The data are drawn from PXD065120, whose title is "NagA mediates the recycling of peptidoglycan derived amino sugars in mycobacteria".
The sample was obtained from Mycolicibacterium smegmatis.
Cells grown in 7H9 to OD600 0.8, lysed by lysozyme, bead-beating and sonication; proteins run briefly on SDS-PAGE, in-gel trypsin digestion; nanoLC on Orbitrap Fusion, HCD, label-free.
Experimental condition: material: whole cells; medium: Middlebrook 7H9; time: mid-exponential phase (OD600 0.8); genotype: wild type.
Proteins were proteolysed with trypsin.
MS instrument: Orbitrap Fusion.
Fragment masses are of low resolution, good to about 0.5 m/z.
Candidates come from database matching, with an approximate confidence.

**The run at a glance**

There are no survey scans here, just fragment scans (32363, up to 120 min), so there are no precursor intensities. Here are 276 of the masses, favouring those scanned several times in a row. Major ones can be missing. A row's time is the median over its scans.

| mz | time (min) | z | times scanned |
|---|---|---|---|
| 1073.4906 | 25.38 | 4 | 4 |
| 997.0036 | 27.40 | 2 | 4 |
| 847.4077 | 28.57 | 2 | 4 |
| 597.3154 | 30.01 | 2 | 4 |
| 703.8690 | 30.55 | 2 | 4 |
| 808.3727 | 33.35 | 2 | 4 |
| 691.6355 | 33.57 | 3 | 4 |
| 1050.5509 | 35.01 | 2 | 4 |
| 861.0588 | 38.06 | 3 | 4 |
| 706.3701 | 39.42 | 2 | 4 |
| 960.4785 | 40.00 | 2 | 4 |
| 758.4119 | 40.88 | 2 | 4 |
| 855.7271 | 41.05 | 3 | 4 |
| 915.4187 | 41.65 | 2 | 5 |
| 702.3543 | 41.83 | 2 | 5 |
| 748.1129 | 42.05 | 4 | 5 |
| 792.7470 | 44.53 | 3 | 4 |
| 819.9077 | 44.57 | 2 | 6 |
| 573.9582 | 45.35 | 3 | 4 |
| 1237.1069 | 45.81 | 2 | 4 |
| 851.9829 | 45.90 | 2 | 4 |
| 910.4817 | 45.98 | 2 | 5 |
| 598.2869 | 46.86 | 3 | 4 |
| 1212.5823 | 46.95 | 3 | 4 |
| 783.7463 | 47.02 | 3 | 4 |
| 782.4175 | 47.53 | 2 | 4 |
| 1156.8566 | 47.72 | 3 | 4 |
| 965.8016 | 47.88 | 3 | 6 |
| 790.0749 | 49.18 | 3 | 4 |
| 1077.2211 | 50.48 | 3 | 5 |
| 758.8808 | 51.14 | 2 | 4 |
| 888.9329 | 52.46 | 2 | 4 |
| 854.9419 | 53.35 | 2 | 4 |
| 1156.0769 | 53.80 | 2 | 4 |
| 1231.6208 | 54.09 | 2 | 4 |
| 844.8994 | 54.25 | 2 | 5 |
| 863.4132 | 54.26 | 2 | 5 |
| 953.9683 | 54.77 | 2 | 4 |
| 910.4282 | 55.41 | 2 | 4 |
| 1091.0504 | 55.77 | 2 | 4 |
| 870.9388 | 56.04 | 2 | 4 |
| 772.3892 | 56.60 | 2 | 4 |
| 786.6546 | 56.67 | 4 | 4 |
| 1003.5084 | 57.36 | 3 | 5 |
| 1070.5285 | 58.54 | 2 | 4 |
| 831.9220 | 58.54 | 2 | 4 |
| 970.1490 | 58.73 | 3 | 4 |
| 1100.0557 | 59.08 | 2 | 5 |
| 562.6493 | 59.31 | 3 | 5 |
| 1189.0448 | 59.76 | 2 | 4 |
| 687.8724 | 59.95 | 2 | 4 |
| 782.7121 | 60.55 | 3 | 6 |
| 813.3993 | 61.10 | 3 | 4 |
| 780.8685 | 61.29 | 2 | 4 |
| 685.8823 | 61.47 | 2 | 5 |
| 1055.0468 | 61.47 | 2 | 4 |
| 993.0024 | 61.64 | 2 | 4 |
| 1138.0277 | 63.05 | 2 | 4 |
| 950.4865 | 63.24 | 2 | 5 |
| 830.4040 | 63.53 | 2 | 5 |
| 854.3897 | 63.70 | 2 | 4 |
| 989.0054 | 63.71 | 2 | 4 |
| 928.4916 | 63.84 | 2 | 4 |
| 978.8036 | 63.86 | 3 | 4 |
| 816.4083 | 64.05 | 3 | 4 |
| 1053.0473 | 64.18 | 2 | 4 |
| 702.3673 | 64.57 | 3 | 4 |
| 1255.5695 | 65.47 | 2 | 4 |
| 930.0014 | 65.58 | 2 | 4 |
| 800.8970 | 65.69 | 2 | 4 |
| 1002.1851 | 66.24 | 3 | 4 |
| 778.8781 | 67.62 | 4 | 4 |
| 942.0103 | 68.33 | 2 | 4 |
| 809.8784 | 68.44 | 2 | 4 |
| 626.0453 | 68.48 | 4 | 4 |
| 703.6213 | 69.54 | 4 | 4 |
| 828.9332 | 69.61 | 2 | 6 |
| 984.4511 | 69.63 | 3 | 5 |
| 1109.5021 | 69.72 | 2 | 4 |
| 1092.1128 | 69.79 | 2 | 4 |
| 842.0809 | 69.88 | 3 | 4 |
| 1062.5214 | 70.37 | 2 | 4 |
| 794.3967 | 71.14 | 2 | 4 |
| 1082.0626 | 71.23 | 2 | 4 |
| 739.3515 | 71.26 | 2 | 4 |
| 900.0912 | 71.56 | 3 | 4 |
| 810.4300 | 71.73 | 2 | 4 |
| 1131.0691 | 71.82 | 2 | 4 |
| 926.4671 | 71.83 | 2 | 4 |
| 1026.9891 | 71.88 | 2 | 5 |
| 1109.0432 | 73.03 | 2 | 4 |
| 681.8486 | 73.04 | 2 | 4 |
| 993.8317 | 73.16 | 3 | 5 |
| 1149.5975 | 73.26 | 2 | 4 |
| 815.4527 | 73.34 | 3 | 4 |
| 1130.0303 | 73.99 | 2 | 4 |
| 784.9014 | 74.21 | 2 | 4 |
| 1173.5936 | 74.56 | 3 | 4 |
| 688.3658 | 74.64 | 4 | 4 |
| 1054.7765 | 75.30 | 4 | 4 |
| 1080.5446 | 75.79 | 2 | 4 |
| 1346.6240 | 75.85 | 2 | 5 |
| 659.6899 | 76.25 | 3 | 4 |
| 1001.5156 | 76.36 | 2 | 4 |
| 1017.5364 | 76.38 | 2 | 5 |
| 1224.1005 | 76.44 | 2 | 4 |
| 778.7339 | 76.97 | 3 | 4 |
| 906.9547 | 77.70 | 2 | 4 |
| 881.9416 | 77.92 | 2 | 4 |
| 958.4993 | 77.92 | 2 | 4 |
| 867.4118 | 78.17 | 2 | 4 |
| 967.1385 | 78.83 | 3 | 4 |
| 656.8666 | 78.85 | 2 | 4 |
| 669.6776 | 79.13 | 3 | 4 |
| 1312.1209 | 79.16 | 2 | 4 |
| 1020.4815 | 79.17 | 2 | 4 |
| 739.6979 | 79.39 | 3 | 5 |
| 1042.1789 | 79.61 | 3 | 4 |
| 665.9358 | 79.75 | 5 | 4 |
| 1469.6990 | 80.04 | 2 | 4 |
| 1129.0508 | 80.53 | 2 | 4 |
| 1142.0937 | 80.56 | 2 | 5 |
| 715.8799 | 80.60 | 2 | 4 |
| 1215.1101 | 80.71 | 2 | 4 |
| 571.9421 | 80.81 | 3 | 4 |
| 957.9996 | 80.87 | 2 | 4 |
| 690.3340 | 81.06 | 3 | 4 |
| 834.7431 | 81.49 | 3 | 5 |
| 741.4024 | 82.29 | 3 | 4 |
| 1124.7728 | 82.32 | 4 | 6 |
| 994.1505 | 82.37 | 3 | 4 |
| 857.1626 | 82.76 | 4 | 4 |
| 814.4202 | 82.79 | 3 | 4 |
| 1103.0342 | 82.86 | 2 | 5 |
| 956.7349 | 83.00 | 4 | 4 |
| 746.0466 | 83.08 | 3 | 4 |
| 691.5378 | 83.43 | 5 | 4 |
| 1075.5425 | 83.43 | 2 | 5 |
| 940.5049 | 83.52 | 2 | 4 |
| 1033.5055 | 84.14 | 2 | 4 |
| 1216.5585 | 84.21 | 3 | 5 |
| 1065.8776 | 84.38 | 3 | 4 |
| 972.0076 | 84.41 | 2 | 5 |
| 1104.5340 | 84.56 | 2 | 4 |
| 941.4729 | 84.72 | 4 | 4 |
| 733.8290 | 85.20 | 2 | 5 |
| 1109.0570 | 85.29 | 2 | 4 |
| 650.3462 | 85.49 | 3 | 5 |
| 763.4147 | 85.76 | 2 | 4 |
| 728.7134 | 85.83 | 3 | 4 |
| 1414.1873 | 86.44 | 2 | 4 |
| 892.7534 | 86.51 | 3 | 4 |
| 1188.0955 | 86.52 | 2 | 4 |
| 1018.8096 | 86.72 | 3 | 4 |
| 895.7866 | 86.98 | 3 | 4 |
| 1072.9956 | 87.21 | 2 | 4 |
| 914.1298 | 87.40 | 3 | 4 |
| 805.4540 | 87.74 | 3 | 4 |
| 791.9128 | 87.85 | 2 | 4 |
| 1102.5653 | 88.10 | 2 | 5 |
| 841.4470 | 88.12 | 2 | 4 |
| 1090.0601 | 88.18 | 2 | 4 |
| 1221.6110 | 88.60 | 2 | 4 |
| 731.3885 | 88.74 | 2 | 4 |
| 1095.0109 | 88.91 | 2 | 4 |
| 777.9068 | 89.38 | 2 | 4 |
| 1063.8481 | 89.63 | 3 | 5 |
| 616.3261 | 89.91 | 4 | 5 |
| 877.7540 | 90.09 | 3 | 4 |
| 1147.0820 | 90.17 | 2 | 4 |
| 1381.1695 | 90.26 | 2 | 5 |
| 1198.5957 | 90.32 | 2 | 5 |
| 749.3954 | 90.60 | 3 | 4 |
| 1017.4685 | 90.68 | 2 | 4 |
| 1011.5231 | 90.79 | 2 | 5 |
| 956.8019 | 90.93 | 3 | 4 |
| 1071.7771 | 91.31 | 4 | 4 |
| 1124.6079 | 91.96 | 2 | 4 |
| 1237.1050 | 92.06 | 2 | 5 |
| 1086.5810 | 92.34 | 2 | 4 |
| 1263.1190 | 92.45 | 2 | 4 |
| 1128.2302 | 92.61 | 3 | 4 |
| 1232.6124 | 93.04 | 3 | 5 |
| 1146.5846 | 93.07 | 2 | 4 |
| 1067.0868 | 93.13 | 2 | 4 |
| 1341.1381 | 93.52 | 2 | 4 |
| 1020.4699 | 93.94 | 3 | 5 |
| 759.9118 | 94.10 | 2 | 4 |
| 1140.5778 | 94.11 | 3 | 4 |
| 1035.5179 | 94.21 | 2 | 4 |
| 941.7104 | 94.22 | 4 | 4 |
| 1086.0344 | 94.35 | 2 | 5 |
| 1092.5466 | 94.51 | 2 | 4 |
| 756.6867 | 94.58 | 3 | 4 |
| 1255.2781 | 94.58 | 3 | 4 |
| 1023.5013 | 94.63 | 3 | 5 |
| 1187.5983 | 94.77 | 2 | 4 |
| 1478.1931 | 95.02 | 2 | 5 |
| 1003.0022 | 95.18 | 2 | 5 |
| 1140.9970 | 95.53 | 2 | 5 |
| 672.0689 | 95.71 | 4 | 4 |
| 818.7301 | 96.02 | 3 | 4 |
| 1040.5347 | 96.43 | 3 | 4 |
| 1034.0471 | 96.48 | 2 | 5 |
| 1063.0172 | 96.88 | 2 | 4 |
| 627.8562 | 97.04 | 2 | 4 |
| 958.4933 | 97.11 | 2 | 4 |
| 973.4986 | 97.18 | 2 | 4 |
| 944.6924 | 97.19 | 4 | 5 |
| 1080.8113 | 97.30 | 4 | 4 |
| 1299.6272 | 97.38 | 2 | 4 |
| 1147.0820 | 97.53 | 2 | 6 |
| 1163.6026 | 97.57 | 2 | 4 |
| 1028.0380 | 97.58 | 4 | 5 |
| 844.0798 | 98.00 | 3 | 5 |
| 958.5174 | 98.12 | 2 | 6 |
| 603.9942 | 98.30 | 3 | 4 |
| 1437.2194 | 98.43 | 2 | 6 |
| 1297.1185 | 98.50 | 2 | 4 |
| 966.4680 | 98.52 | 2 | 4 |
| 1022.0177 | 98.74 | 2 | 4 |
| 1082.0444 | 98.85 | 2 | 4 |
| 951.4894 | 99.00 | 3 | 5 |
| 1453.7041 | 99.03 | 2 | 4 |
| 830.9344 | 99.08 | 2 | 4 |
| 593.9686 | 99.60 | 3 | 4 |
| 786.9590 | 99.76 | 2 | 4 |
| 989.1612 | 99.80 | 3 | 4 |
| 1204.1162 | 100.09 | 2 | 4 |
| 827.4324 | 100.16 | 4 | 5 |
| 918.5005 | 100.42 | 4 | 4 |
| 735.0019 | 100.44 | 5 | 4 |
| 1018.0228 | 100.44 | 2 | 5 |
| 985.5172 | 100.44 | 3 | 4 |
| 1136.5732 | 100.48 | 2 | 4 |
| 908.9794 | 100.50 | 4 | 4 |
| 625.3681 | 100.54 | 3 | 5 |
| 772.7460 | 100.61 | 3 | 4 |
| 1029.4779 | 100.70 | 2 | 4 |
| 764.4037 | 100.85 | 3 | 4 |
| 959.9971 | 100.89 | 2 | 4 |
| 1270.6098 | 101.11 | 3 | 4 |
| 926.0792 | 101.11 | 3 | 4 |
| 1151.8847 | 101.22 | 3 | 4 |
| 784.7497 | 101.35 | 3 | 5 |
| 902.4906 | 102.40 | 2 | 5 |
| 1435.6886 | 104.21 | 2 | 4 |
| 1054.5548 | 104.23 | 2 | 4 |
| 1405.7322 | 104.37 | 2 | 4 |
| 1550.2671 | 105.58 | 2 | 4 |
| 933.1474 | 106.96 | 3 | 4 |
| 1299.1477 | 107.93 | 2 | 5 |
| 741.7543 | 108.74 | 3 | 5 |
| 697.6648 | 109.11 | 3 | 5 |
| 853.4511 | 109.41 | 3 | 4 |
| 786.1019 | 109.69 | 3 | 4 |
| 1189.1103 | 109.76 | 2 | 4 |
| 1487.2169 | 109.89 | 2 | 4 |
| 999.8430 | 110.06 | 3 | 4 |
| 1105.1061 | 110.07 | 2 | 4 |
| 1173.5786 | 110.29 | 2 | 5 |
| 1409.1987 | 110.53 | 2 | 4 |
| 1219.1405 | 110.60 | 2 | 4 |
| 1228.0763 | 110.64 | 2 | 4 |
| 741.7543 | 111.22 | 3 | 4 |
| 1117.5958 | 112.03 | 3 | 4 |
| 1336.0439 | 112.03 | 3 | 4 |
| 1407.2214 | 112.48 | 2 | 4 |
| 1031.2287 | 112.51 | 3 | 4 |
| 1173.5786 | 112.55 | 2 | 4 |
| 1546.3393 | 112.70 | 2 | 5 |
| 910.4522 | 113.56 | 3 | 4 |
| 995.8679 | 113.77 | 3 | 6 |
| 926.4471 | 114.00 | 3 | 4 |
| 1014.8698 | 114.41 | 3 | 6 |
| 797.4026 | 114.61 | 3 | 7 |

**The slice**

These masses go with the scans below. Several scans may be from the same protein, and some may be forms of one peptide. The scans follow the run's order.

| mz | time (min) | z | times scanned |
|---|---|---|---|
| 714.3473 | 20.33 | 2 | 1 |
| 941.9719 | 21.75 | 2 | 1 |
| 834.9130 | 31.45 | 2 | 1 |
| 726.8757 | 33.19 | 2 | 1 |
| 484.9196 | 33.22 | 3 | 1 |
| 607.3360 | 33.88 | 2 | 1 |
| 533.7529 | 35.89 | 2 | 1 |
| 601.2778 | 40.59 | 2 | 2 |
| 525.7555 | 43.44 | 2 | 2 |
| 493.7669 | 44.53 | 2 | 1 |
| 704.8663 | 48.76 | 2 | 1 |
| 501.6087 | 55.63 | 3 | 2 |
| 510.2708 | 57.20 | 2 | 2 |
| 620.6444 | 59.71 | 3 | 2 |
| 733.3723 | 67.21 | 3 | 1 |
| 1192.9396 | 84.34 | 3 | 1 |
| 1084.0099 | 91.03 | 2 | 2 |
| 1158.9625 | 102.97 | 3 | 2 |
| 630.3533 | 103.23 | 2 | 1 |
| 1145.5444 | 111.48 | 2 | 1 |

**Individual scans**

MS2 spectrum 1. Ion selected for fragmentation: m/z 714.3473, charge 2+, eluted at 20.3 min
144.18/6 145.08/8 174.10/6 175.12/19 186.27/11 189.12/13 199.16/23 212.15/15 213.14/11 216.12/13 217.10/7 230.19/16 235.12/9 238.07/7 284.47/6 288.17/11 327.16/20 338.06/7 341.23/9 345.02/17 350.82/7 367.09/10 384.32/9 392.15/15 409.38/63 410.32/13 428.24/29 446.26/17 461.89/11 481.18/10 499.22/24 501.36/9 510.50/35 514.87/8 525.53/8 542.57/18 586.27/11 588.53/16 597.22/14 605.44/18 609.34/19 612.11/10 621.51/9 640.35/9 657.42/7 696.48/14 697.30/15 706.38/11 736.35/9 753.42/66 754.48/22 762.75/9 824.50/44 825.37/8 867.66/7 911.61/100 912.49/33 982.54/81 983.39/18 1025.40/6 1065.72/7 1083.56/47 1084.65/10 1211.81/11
Peaks accounted for: 175.12 y1; 409.38 y3; 510.50 y4; 609.34 y5; 696.48 y6; 753.42 y7; 824.50 y8; 911.61 y9; 982.54 y10; 1083.56 y11; 542.57 y11++; 217.10 b2; 446.26 b4; 392.15 y3-NH3; 1065.72 y11-H2O; 199.16 b2-H2O; 327.16 b3-H2O; 428.24 b4-H2O; 499.22 b5-H2O; 586.27 b6-H2O; 189.12 a2; 410.32 y3 13C; 754.48 y7 13C; 825.37 y8 13C; 912.49 y9 13C; 983.39 y10 13C; 1084.65 y11 13C
Peptide call: DTQTASAGSVTPHR
Match probability: 0.99

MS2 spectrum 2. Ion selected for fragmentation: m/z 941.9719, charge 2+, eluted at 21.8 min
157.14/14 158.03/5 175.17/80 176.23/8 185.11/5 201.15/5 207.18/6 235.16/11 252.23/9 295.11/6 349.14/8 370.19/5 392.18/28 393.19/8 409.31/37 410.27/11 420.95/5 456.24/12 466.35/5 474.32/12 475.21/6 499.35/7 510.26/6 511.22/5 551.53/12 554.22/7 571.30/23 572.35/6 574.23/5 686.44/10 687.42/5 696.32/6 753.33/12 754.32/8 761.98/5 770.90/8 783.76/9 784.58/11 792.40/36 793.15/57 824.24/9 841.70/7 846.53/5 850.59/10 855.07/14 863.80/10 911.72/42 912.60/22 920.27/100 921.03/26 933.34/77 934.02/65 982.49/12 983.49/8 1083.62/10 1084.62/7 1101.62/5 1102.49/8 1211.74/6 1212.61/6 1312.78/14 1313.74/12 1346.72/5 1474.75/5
Compared with scan 1, the neutral mass is about 455.25 Da heavier. Recurring here: scan 1's y3, y4, y6, y7, y8, y9, y10 and y11.
Peaks accounted for: 175.17 y1; 409.31 y3; 510.26 y4; 696.32 y6; 753.33 y7; 824.24 y8; 911.72 y9; 982.49 y10; 1083.62 y11; 1211.74 y12; 1312.78 y13; 792.40 y15++; 185.11 b2; 456.24 b4; 571.30 b5; 1474.75 b15; 855.07 b17++; 295.11 y2-NH3; 392.18 y3-NH3; 554.22 b5-NH3; 1102.49 a11; 157.14 a2 or y1-H2O; 933.34 precursor-H2O++; 393.19 y3-NH3 13C; 410.27 y3 13C; 572.35 b5 13C; 912.60 y9 13C; 983.49 y10 13C; 1084.62 y11 13C; 1212.61 y12 13C; 1313.74 y13 13C
Peptide call: AIDRDTQTASAGSVTPHR
Match probability: 0.99

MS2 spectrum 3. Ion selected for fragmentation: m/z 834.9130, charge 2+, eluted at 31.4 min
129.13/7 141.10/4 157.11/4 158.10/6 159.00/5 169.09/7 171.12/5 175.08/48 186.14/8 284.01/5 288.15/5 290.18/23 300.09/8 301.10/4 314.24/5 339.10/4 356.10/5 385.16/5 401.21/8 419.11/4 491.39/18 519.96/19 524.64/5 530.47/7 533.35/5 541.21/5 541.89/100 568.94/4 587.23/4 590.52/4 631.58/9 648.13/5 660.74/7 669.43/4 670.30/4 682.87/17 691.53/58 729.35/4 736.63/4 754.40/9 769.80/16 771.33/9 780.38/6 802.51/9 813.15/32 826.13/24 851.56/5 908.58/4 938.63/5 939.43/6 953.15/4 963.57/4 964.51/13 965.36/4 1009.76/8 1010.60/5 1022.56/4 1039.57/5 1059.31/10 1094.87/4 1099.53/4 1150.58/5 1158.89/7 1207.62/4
Peaks accounted for: 175.08 y1; 290.18 y2; 419.11 y3; 771.33 y6; 491.39 y8++; 541.89 y9++; 691.53 y12++; 288.15 b3; 385.16 b4; 587.23 b6; 157.11 y1-H2O; 158.10 y1-NH3; 401.21 y3-H2O; 754.40 y6-NH3; 963.57 y8-H2O; 964.51 y8-NH3; 141.10 b2-H2O; 826.13 precursor-H2O++; 965.36 y8-NH3 13C
Peptide call: TGEPSDTPLPVREDR
Match probability: 0.99

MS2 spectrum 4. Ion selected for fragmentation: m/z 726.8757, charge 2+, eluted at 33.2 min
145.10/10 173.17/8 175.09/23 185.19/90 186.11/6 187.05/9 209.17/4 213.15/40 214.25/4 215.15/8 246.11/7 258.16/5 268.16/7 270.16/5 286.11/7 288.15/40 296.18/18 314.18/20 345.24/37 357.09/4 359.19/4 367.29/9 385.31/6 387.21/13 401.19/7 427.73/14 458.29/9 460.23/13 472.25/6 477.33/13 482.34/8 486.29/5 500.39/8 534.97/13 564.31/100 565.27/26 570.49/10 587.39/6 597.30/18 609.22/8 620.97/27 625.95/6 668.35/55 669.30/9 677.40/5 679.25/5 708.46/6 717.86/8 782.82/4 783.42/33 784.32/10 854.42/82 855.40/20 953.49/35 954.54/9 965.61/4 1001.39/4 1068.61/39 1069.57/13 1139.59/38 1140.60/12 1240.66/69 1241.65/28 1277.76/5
Peaks accounted for: 175.09 y1; 246.11 y2; 345.24 y3; 460.23 y4; 597.30 y5; 668.35 y6; 783.42 y7; 854.42 y8; 427.73 y8++; 953.49 y9; 477.33 y9++; 1068.61 y10; 534.97 y10++; 1139.59 y11; 570.49 y11++; 1240.66 y12; 620.97 y12++; 677.40 y13++; 213.15 b2; 314.18 b3; 385.31 b4; 500.39 b5; 296.18 b3-H2O; 367.29 b4-H2O; 482.34 b5-H2O; 185.19 a2; 286.11 a3; 472.25 a5; 965.61 a10; 717.86 precursor-H2O++; 669.30 y6 13C; 784.32 y7 13C; 855.40 y8 13C; 954.54 y9 13C; 1069.57 y10 13C; 1140.60 y11 13C; 1241.65 y12 13C
Peptide call: VITADVADAHDVAR
Match probability: 0.99

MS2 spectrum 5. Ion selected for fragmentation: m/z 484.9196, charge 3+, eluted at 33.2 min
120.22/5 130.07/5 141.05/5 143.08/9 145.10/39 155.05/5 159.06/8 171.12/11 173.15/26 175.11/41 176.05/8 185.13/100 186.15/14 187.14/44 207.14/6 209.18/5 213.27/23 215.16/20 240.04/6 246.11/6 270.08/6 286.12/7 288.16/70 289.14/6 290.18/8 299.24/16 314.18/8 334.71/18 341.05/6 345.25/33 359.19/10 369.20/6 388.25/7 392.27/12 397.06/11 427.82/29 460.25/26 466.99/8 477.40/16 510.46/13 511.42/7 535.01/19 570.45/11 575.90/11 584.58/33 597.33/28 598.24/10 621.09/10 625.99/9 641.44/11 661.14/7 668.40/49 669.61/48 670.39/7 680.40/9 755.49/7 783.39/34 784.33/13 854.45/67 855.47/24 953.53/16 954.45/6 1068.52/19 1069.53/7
The same neutral mass as scan 4, in a different charge state and at about the same time. The peaks in common include scan 4's y8, y8++, y9, y9++, y10, y10++, y11++ and y12++.
Peaks accounted for: 175.11 y1; 246.11 y2; 345.25 y3; 173.15 y3++; 460.25 y4; 597.33 y5; 299.24 y5++; 668.40 y6; 334.71 y6++; 783.39 y7; 392.27 y7++; 854.45 y8; 427.82 y8++; 953.53 y9; 477.40 y9++; 1068.52 y10; 535.01 y10++; 570.45 y11++; 621.09 y12++; 213.27 b2; 314.18 b3; 185.13 a2; 598.24 y5 13C; 784.33 y7 13C; 855.47 y8 13C; 954.45 y9 13C; 1069.53 y10 13C
Peptide call: VITADVADAHDVAR
Match probability: 0.99

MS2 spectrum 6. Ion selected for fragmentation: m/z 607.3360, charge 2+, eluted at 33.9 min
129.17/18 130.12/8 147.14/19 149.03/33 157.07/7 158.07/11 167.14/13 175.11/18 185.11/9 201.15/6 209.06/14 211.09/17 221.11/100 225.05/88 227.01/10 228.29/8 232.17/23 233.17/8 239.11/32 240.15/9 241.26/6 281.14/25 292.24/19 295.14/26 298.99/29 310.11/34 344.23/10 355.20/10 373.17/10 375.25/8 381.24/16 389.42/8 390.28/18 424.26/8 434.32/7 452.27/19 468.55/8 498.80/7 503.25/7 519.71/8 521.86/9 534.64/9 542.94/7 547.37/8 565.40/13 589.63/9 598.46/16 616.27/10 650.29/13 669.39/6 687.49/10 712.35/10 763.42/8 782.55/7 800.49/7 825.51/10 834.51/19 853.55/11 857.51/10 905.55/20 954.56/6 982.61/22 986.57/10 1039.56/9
Peaks accounted for: 175.11 y1; 232.17 y2; 616.27 y6; 687.49 y7; 800.49 y8; 857.51 y9; 986.57 y10; 228.29 b2; 853.55 b9; 982.61 b10; 1039.56 b11; 157.07 y1-H2O; 158.07 y1-NH3; 211.09 b2-NH3; 954.56 a10; 344.23 y3-NH3 or y7++
Peptide call: AREGLAALAEGR
Match probability: 0.99

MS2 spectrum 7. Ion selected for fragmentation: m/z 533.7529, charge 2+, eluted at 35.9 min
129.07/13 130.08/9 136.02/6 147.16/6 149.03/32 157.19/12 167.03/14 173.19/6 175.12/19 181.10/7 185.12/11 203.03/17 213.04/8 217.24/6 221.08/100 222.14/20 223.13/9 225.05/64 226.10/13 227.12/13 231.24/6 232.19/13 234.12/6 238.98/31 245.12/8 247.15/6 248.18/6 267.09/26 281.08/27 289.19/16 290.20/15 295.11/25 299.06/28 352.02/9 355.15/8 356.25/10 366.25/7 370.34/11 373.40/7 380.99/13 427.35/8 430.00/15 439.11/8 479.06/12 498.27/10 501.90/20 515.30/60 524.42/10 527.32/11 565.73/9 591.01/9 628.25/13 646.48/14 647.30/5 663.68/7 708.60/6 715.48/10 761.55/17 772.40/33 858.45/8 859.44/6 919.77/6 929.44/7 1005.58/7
Peaks accounted for: 175.12 y1; 232.19 y2; 289.19 y3; 515.30 y5; 628.25 y6; 715.48 y7; 772.40 y8; 295.11 b2; 352.02 b3; 439.11 b4; 157.19 y1-H2O; 498.27 y5-NH3; 267.09 a2
Peptide call: M[Oxidation]FGSLPEGGR
Match probability: 0.99

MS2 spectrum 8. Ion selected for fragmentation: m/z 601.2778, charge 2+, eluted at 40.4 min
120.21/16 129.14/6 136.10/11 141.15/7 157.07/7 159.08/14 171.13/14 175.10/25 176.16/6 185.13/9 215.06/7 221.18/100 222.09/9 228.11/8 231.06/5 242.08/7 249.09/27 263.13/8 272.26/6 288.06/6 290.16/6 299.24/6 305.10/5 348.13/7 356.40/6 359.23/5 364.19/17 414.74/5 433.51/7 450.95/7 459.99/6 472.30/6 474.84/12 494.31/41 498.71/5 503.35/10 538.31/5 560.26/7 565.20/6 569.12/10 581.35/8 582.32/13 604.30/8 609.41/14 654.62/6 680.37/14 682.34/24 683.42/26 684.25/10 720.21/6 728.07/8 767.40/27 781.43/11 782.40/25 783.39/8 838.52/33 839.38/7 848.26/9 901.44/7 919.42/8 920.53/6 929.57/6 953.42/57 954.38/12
Peaks accounted for: 175.10 y1; 494.31 y4; 609.41 y5; 680.37 y6; 767.40 y7; 838.52 y8; 953.42 y9; 249.09 b2; 364.19 b3; 157.07 y1-H2O; 231.06 b2-H2O; 221.18 a2; 120.21 immonium F; 136.10 immonium Y; 839.38 y8 13C; 954.38 y9 13C
Peptide call: TFDASADGYVR
Match probability: 0.99

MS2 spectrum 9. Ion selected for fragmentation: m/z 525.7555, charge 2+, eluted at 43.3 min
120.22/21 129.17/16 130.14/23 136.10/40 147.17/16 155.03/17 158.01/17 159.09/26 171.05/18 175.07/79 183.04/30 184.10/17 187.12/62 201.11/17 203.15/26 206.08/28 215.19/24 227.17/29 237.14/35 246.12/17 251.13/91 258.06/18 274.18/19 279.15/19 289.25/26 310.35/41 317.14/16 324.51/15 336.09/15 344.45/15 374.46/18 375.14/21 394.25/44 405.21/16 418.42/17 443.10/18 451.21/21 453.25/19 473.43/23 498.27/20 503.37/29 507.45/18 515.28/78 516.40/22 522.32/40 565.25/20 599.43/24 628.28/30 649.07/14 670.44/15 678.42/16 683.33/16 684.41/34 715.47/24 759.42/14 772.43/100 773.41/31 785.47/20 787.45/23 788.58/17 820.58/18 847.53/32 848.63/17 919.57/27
Relative to scan 7, the neutral mass is about 15.99 Da lighter. Shared peaks include that scan's y1, y3, y5, y6, y7 and y8. Moved by the same mass: scan 7's b2 to 279.15, b3 to 336.09.
Peaks accounted for: 175.07 y1; 289.25 y3; 418.42 y4; 515.28 y5; 628.28 y6; 715.47 y7; 772.43 y8; 919.57 y9; 279.15 b2; 336.09 b3; 215.19 y2-NH3; 498.27 y5-NH3; 405.21 b4-H2O; 251.13 a2; 120.22 immonium F; 516.40 y5 13C; 773.41 y8 13C
Peptide call: MFGSLPEGGR
Match probability: 0.99

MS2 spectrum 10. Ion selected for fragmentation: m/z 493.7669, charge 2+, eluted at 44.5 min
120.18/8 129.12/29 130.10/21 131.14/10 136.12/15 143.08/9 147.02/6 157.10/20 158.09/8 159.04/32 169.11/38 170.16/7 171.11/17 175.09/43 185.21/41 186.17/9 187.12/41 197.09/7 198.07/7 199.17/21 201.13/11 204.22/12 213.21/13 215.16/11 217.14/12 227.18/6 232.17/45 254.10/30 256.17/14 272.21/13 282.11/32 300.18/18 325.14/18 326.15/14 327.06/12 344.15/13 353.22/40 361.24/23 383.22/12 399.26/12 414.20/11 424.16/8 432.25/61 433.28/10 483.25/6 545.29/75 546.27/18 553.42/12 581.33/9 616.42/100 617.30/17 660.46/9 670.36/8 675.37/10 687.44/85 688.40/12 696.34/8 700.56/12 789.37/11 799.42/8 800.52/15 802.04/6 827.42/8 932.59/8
Against scan 6, the neutral mass is about 227.14 Da lighter. Shared peaks include scan 6's y1, y2, y6, y7 and y8.
Peaks accounted for: 175.09 y1; 232.17 y2; 361.24 y3; 432.25 y4; 545.29 y5; 616.42 y6; 687.44 y7; 800.52 y8; 187.12 b2; 300.18 b3; 157.10 y1-H2O; 215.16 y2-NH3; 414.20 y4-H2O; 670.36 y7-NH3; 169.11 b2-H2O; 282.11 b3-H2O; 353.22 b4-H2O; 424.16 b5-H2O; 159.04 a2; 272.21 a3; 344.15 y3-NH3 or y7++; 433.28 y4 13C; 546.27 y5 13C; 617.30 y6 13C; 688.40 y7 13C
Peptide call: EGLAALAEGR
Match probability: 0.99

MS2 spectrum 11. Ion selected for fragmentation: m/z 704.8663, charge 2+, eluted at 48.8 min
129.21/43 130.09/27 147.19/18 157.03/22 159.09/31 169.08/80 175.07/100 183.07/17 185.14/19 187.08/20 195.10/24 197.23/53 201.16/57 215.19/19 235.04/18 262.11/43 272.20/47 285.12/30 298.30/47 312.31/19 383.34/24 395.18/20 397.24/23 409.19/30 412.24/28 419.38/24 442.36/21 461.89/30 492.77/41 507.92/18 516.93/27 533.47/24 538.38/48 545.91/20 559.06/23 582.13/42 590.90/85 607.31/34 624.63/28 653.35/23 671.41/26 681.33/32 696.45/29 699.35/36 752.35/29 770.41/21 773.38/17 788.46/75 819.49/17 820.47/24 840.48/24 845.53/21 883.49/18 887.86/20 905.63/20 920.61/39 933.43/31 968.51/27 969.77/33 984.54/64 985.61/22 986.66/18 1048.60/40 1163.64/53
Peaks accounted for: 175.07 y1; 272.20 y2; 409.19 y3; 671.41 y5; 770.41 y6; 883.49 y7; 442.36 y7++; 984.54 y8; 492.77 y8++; 590.90 y10++; 157.03 y1-H2O; 653.35 y5-H2O; 752.35 y6-H2O; 201.16 a2; 298.30 a3; 397.24 a4; 985.61 y8 13C
Peptide call: DIPVTLVM[Oxidation]DHPR
Match probability: 0.99

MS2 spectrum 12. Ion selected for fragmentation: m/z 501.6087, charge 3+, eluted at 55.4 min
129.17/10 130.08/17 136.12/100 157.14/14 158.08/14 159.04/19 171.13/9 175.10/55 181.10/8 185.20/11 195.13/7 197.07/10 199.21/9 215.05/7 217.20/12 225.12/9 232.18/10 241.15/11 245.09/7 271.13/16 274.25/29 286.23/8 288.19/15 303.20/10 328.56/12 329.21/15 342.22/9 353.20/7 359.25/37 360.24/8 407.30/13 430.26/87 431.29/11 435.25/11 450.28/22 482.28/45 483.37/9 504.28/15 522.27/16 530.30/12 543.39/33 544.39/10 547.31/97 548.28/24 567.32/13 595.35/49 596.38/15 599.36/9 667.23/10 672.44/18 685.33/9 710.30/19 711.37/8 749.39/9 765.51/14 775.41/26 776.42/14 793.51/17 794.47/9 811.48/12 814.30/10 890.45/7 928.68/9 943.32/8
Peaks accounted for: 175.10 y1; 303.20 y2; 450.28 y3; 547.31 y4; 274.25 y4++; 710.30 y5; 811.48 y6; 353.20 b3; 482.28 b4; 595.35 b5; 793.51 b7; 157.14 y1-H2O; 158.08 y1-NH3; 286.23 y2-NH3; 530.30 y4-NH3; 890.45 y7-H2O; 775.41 b7-H2O; 129.17 a1; 136.12 immonium Y; 483.37 b4 13C; 548.28 y4 13C; 596.38 b5 13C; 711.37 y5 13C; 776.42 b7-H2O 13C; 794.47 b7 13C
Peptide call: RPVELPTYPFQR
Match probability: 0.99

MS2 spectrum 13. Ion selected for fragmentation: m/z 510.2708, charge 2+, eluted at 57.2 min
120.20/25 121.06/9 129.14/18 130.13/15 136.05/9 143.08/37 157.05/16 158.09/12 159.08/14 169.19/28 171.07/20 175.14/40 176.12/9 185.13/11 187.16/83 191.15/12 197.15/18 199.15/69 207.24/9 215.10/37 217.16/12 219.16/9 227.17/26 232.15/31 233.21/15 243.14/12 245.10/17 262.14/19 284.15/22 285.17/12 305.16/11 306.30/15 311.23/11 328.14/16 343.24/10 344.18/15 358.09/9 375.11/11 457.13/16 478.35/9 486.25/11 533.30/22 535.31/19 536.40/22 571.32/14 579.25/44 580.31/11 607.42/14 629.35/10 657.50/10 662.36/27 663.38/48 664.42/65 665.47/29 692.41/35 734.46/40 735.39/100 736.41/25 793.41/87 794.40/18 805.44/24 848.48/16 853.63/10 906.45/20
Peaks accounted for: 175.14 y1; 533.30 y4; 662.36 y5; 793.41 y6; 906.45 y7; 227.17 b2; 358.09 b3; 343.24 y2-H2O; 344.18 y2-NH3; 199.15 a2; 159.08 immonium W; 794.40 y6 13C
Peptide call: ILMETAWR
Match probability: 0.99

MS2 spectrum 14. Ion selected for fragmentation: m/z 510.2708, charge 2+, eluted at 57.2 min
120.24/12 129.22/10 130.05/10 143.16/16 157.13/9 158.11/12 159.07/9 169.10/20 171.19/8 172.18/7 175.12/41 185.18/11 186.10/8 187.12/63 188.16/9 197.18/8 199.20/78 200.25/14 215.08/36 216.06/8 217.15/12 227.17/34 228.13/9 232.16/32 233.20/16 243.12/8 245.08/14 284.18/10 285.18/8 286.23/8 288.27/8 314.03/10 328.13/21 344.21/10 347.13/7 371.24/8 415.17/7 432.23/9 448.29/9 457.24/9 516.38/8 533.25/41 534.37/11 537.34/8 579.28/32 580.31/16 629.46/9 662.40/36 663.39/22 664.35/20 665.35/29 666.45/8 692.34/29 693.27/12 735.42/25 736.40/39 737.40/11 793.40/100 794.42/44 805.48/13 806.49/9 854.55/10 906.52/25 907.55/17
Same precursor as scan 13 and at about the same time. The peaks in common include scan 13's b2, y1, y4, y5, y6 and y7.
Peaks accounted for: 175.12 y1; 432.23 y3; 533.25 y4; 662.40 y5; 793.40 y6; 906.52 y7; 227.17 b2; 157.13 y1-H2O; 158.11 y1-NH3; 344.21 y2-NH3; 415.17 y3-NH3; 516.38 y4-NH3; 199.20 a2; 159.07 immonium W; 534.37 y4 13C; 794.42 y6 13C; 907.55 y7 13C
Peptide call: ILMETAWR
Match probability: 0.99

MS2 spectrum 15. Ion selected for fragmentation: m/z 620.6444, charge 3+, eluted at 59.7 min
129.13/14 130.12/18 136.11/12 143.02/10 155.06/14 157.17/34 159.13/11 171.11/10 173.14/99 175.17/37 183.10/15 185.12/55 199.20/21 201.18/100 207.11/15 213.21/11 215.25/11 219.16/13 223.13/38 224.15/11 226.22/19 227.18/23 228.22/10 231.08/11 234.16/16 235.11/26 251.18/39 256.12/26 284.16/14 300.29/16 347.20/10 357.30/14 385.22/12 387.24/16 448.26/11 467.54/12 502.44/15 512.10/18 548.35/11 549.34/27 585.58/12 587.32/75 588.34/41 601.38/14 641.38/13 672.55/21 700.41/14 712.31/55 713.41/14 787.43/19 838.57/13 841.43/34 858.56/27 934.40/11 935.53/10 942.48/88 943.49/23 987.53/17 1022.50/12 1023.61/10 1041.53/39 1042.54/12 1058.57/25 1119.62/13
Peaks accounted for: 175.17 y1; 587.32 y4; 700.41 y5; 934.40 y7; 251.18 b2; 183.10 b3++; 641.38 b5; 157.17 y1-H2O; 347.20 b3-H2O; 223.13 a2; 512.10 b4 or b9++; 159.13 immonium W
Peptide call: HLNFETPSPHIPWER
Match probability: 0.99

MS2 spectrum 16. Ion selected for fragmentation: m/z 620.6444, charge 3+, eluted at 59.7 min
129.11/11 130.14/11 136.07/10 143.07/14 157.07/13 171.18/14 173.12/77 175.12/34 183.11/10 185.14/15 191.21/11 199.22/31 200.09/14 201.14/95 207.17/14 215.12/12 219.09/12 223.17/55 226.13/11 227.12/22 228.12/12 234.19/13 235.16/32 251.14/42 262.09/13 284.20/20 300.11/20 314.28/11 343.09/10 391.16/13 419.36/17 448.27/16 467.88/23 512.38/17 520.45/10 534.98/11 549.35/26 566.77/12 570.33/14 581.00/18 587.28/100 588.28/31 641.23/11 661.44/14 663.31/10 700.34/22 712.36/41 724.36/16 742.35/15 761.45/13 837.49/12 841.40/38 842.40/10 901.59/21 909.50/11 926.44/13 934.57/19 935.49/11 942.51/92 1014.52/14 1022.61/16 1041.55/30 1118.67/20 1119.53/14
Same precursor as scan 15 and at about the same time. The peaks in common include that scan's b2, b3++, b5, y1, y4, y5 and y7.
Peaks accounted for: 175.12 y1; 587.28 y4; 700.34 y5; 837.49 y6; 934.57 y7; 467.88 y7++; 1118.67 y9; 251.14 b2; 183.11 b3++; 641.23 b5; 742.35 b6; 926.44 b8; 581.00 b10++; 157.07 y1-H2O; 724.36 b6-H2O; 223.17 a2; 512.38 b9++ or b4; 588.28 y4 13C; 935.49 y7 13C; 1119.53 y9 13C
Peptide call: HLNFETPSPHIPWER
Match probability: 0.99

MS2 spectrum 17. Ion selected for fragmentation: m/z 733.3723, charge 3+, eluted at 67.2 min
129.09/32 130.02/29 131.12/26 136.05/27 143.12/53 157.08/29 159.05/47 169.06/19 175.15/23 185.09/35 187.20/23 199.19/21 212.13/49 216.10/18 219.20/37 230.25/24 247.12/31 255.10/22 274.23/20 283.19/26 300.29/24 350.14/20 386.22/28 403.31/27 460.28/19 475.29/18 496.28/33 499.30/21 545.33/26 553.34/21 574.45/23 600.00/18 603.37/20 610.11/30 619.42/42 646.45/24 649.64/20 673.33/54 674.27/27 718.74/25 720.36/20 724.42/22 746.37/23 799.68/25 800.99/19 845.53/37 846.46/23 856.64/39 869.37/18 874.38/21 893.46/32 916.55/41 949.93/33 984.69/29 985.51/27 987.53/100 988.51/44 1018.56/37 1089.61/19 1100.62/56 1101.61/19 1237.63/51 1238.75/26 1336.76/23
Peaks accounted for: 175.15 y1; 403.31 y3; 545.33 y5; 673.33 y7; 845.53 y9; 916.55 y10; 987.53 y11; 1100.62 y12; 1237.63 y13; 619.42 y13++; 1336.76 y14; 718.74 y15++; 856.64 y17++; 949.93 y19++; 143.12 b2; 230.25 b3; 157.08 y1-H2O; 386.22 y3-NH3; 212.13 b3-H2O; 283.19 b4-H2O; 136.05 immonium Y; 674.27 y7 13C; 846.46 y9 13C; 988.51 y11 13C; 1101.61 y12 13C; 1238.75 y13 13C
Peptide call: AASAGELYVVHIAAGDGAAAPMR
Match probability: 0.99

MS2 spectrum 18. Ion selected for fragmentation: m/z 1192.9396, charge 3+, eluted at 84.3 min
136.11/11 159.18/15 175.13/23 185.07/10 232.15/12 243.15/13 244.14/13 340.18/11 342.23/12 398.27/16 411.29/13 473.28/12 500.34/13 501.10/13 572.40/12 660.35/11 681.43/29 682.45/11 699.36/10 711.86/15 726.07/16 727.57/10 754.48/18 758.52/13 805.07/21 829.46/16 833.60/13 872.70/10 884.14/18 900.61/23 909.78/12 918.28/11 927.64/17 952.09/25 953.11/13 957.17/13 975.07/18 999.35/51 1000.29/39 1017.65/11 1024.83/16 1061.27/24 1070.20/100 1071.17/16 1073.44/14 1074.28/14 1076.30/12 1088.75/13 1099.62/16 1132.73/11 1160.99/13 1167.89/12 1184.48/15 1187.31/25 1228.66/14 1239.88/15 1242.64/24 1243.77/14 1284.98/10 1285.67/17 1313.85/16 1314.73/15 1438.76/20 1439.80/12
Peaks accounted for: 175.13 y1; 232.15 y2; 473.28 y5; 572.40 y6; 758.52 y8; 829.46 y9; 900.61 y10; 1099.62 y12; 1228.66 y13; 1438.76 y15; 1132.73 y24++; 398.27 b4; 681.43 b7; 1242.64 b12; 726.07 b14++; 754.48 b15++; 805.07 b16++; 833.60 b17++; 884.14 b18++; 927.64 b19++; 1070.20 b22++; 1239.88 b25++; 342.23 y4-H2O; 975.07 b20-H2O++; 1285.67 a13; 136.11 immonium Y; 682.45 b7 13C; 1243.77 b12 13C; 1439.80 y15 13C
Peptide call: AGLRPADVGYLEAHGTGTSLGDPIEAQAAGEVLGAGR
Match probability: 0.99

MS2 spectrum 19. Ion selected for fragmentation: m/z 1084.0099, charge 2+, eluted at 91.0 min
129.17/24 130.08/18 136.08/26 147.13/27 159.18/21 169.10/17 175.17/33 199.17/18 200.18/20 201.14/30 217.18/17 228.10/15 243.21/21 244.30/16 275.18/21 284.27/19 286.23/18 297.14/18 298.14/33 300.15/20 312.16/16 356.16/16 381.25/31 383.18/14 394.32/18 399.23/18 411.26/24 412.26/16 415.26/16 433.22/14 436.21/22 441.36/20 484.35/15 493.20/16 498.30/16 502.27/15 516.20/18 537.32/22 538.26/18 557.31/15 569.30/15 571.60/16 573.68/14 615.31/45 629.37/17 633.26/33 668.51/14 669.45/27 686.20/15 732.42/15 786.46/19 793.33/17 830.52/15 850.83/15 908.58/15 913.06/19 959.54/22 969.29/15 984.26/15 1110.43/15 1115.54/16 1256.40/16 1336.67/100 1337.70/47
Peaks accounted for: 175.17 y1; 436.21 y4; 1110.43 y9; 1336.67 y11; 984.26 y17++; 201.14 b2; 633.26 b6; 732.42 b7; 298.14 b3-H2O; 399.23 b4-H2O; 615.31 b6-H2O; 159.18 immonium W; 1337.70 y11 13C
Peptide call: VTDTDTVVPEQSC[Carbamidomethyl]LWGFGR
Match probability: 0.90

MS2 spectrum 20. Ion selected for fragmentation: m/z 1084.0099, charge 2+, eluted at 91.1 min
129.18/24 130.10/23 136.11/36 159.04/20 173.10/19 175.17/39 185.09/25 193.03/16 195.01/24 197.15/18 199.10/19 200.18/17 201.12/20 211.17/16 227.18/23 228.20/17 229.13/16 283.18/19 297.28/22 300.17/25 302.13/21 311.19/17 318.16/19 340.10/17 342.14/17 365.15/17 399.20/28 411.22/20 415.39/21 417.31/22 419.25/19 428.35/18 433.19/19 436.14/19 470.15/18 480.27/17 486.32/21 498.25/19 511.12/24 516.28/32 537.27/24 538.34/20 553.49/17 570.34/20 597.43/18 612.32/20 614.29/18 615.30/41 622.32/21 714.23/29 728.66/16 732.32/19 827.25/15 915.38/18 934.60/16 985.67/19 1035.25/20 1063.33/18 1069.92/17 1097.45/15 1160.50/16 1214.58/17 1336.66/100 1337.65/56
Same precursor as scan 19 and at about the same time. Shared peaks include that scan's b2, b7, y1, y4 and y11.
Peaks accounted for: 175.17 y1; 436.14 y4; 622.32 y5; 1336.66 y11; 201.12 b2; 417.31 b4; 732.32 b7; 419.25 y4-NH3; 399.20 b4-H2O; 615.30 b6-H2O; 714.23 b7-H2O; 173.10 a2; 159.04 immonium W; 1337.65 y11 13C
Peptide call: VTDTDTVVPEQSC[Carbamidomethyl]LWGFGR
Match probability: 0.90

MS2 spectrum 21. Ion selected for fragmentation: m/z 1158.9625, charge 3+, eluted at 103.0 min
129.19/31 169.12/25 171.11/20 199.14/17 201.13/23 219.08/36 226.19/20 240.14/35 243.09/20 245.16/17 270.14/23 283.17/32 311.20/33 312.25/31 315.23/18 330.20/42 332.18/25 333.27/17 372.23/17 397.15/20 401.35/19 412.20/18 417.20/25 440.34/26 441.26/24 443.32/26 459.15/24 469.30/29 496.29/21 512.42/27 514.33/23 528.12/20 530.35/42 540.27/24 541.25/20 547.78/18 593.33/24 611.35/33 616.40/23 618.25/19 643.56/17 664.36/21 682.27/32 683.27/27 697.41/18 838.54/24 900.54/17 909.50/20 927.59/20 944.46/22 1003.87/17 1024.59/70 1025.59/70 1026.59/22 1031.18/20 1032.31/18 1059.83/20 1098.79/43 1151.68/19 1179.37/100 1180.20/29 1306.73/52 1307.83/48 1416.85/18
Peaks accounted for: 245.16 y4++; 618.25 y5; 927.59 y8; 1024.59 y9; 1306.73 y12; 944.46 y19++; 219.08 b2; 332.18 b3; 129.19 y1-H2O; 201.13 b2-H2O; 401.35 b4-H2O; 909.50 y8-H2O or y18++; 1307.83 y12 13C
Peptide call: AFLSELESELPAAATGAAAPATVPGKPPLVEQLTK
Match probability: 0.90

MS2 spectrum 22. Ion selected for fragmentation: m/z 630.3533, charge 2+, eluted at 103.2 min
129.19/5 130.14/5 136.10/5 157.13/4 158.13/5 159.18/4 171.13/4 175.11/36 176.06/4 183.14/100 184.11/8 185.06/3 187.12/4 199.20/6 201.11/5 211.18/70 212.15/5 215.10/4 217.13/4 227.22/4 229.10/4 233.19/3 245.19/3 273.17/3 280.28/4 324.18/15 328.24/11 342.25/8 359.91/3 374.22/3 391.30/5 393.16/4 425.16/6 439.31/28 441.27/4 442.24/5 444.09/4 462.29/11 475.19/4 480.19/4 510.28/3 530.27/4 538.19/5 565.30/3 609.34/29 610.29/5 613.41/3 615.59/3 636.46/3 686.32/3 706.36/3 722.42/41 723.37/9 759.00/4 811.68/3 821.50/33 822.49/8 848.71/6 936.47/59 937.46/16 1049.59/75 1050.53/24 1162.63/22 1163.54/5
Peaks accounted for: 175.11 y1; 391.30 y3; 462.29 y4; 609.34 y5; 722.42 y6; 821.50 y7; 936.47 y8; 1049.59 y9; 1162.63 y10; 211.18 b2; 324.18 b3; 439.31 b4; 157.13 y1-H2O; 158.13 y1-NH3; 273.17 y2-NH3; 374.22 y3-NH3; 183.14 a2; 610.29 y5 13C; 723.37 y6 13C; 822.49 y7 13C; 937.46 y8 13C; 1050.53 y9 13C; 1163.54 y10 13C
Peptide call: PLLDVLFATDR
Match probability: 0.99

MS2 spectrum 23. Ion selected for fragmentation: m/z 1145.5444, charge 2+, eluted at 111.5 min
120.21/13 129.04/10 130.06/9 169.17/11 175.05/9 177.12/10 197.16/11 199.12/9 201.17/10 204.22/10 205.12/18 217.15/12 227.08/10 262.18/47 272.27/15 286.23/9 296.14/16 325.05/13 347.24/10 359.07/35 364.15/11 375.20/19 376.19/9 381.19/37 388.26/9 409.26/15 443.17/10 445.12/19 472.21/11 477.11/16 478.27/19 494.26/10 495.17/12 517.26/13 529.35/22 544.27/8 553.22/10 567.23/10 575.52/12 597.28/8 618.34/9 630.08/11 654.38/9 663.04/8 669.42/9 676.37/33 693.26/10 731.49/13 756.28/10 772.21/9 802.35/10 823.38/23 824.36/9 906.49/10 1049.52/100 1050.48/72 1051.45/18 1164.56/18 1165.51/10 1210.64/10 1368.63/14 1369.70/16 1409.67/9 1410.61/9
Peaks accounted for: 175.05 y1; 272.27 y2; 359.07 y3; 472.21 y4; 529.35 y5; 676.37 y6; 823.38 y7; 1049.52 y9; 1164.56 y10; 1368.63 y12; 205.12 b2; 262.18 b3; 409.26 b4; 177.12 a2; 381.19 a4; 494.26 a5; 824.36 y7 13C; 1050.48 y9 13C; 1165.51 y10 13C
Peptide call: FGGFLDGIDGFDPEFFGISPR
Match probability: 0.99

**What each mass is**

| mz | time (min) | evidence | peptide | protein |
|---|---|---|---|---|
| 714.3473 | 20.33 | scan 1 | DTQTASAGSVTPHR | pks |
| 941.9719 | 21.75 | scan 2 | AIDRDTQTASAGSVTPHR | pks |
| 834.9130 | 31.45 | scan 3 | TGEPSDTPLPVREDR | pks |
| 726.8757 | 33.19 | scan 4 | VITADVADAHDVAR | pks |
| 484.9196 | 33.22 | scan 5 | VITADVADAHDVAR | pks |
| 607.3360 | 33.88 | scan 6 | AREGLAALAEGR | pks |
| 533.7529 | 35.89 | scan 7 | M[Oxidation]FGSLPEGGR | pks |
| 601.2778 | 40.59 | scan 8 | TFDASADGYVR | pks |
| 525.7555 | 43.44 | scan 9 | MFGSLPEGGR | pks |
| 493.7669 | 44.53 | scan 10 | EGLAALAEGR | pks |
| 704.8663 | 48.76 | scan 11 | DIPVTLVM[Oxidation]DHPR | pks |
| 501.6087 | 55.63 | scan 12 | RPVELPTYPFQR | pks |
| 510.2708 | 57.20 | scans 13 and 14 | ILMETAWR | pks |
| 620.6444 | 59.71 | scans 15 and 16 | HLNFETPSPHIPWER | pks |
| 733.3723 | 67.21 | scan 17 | AASAGELYVVHIAAGDGAAAPMR | pks |
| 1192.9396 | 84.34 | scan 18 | AGLRPADVGYLEAHGTGTSLGDPIEAQAAGEVLGAGR | pks |
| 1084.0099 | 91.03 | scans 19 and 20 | VTDTDTVVPEQSC[Carbamidomethyl]LWGFGR | pks |
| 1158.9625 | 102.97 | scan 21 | AFLSELESELPAAATGAAAPATVPGKPPLVEQLTK | pks |
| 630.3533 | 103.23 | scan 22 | PLLDVLFATDR | pks |
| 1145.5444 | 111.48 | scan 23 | FGGFLDGIDGFDPEFFGISPR | pks |

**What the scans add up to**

- Scans 1, 2, 3, 4, 5, 6, 7, 8, 9, 10, 11, 12, 13, 14, 15, 16, 17, 18, 19, 20, 21, 22 and 23: 18 peptides of Polyketide synthase (pks, Q3L885). These scans cover residues 102-109, 306-342, 384-398, 899-916, 1034-1056, 1095-1113, 1169-1183, 1239-1252, 1423-1457, 1516-1527, 1619-1639, 1784-1794, 2071-2082, 2141-2151, 2220-2229 and 2430-2441 of its 3652 residues.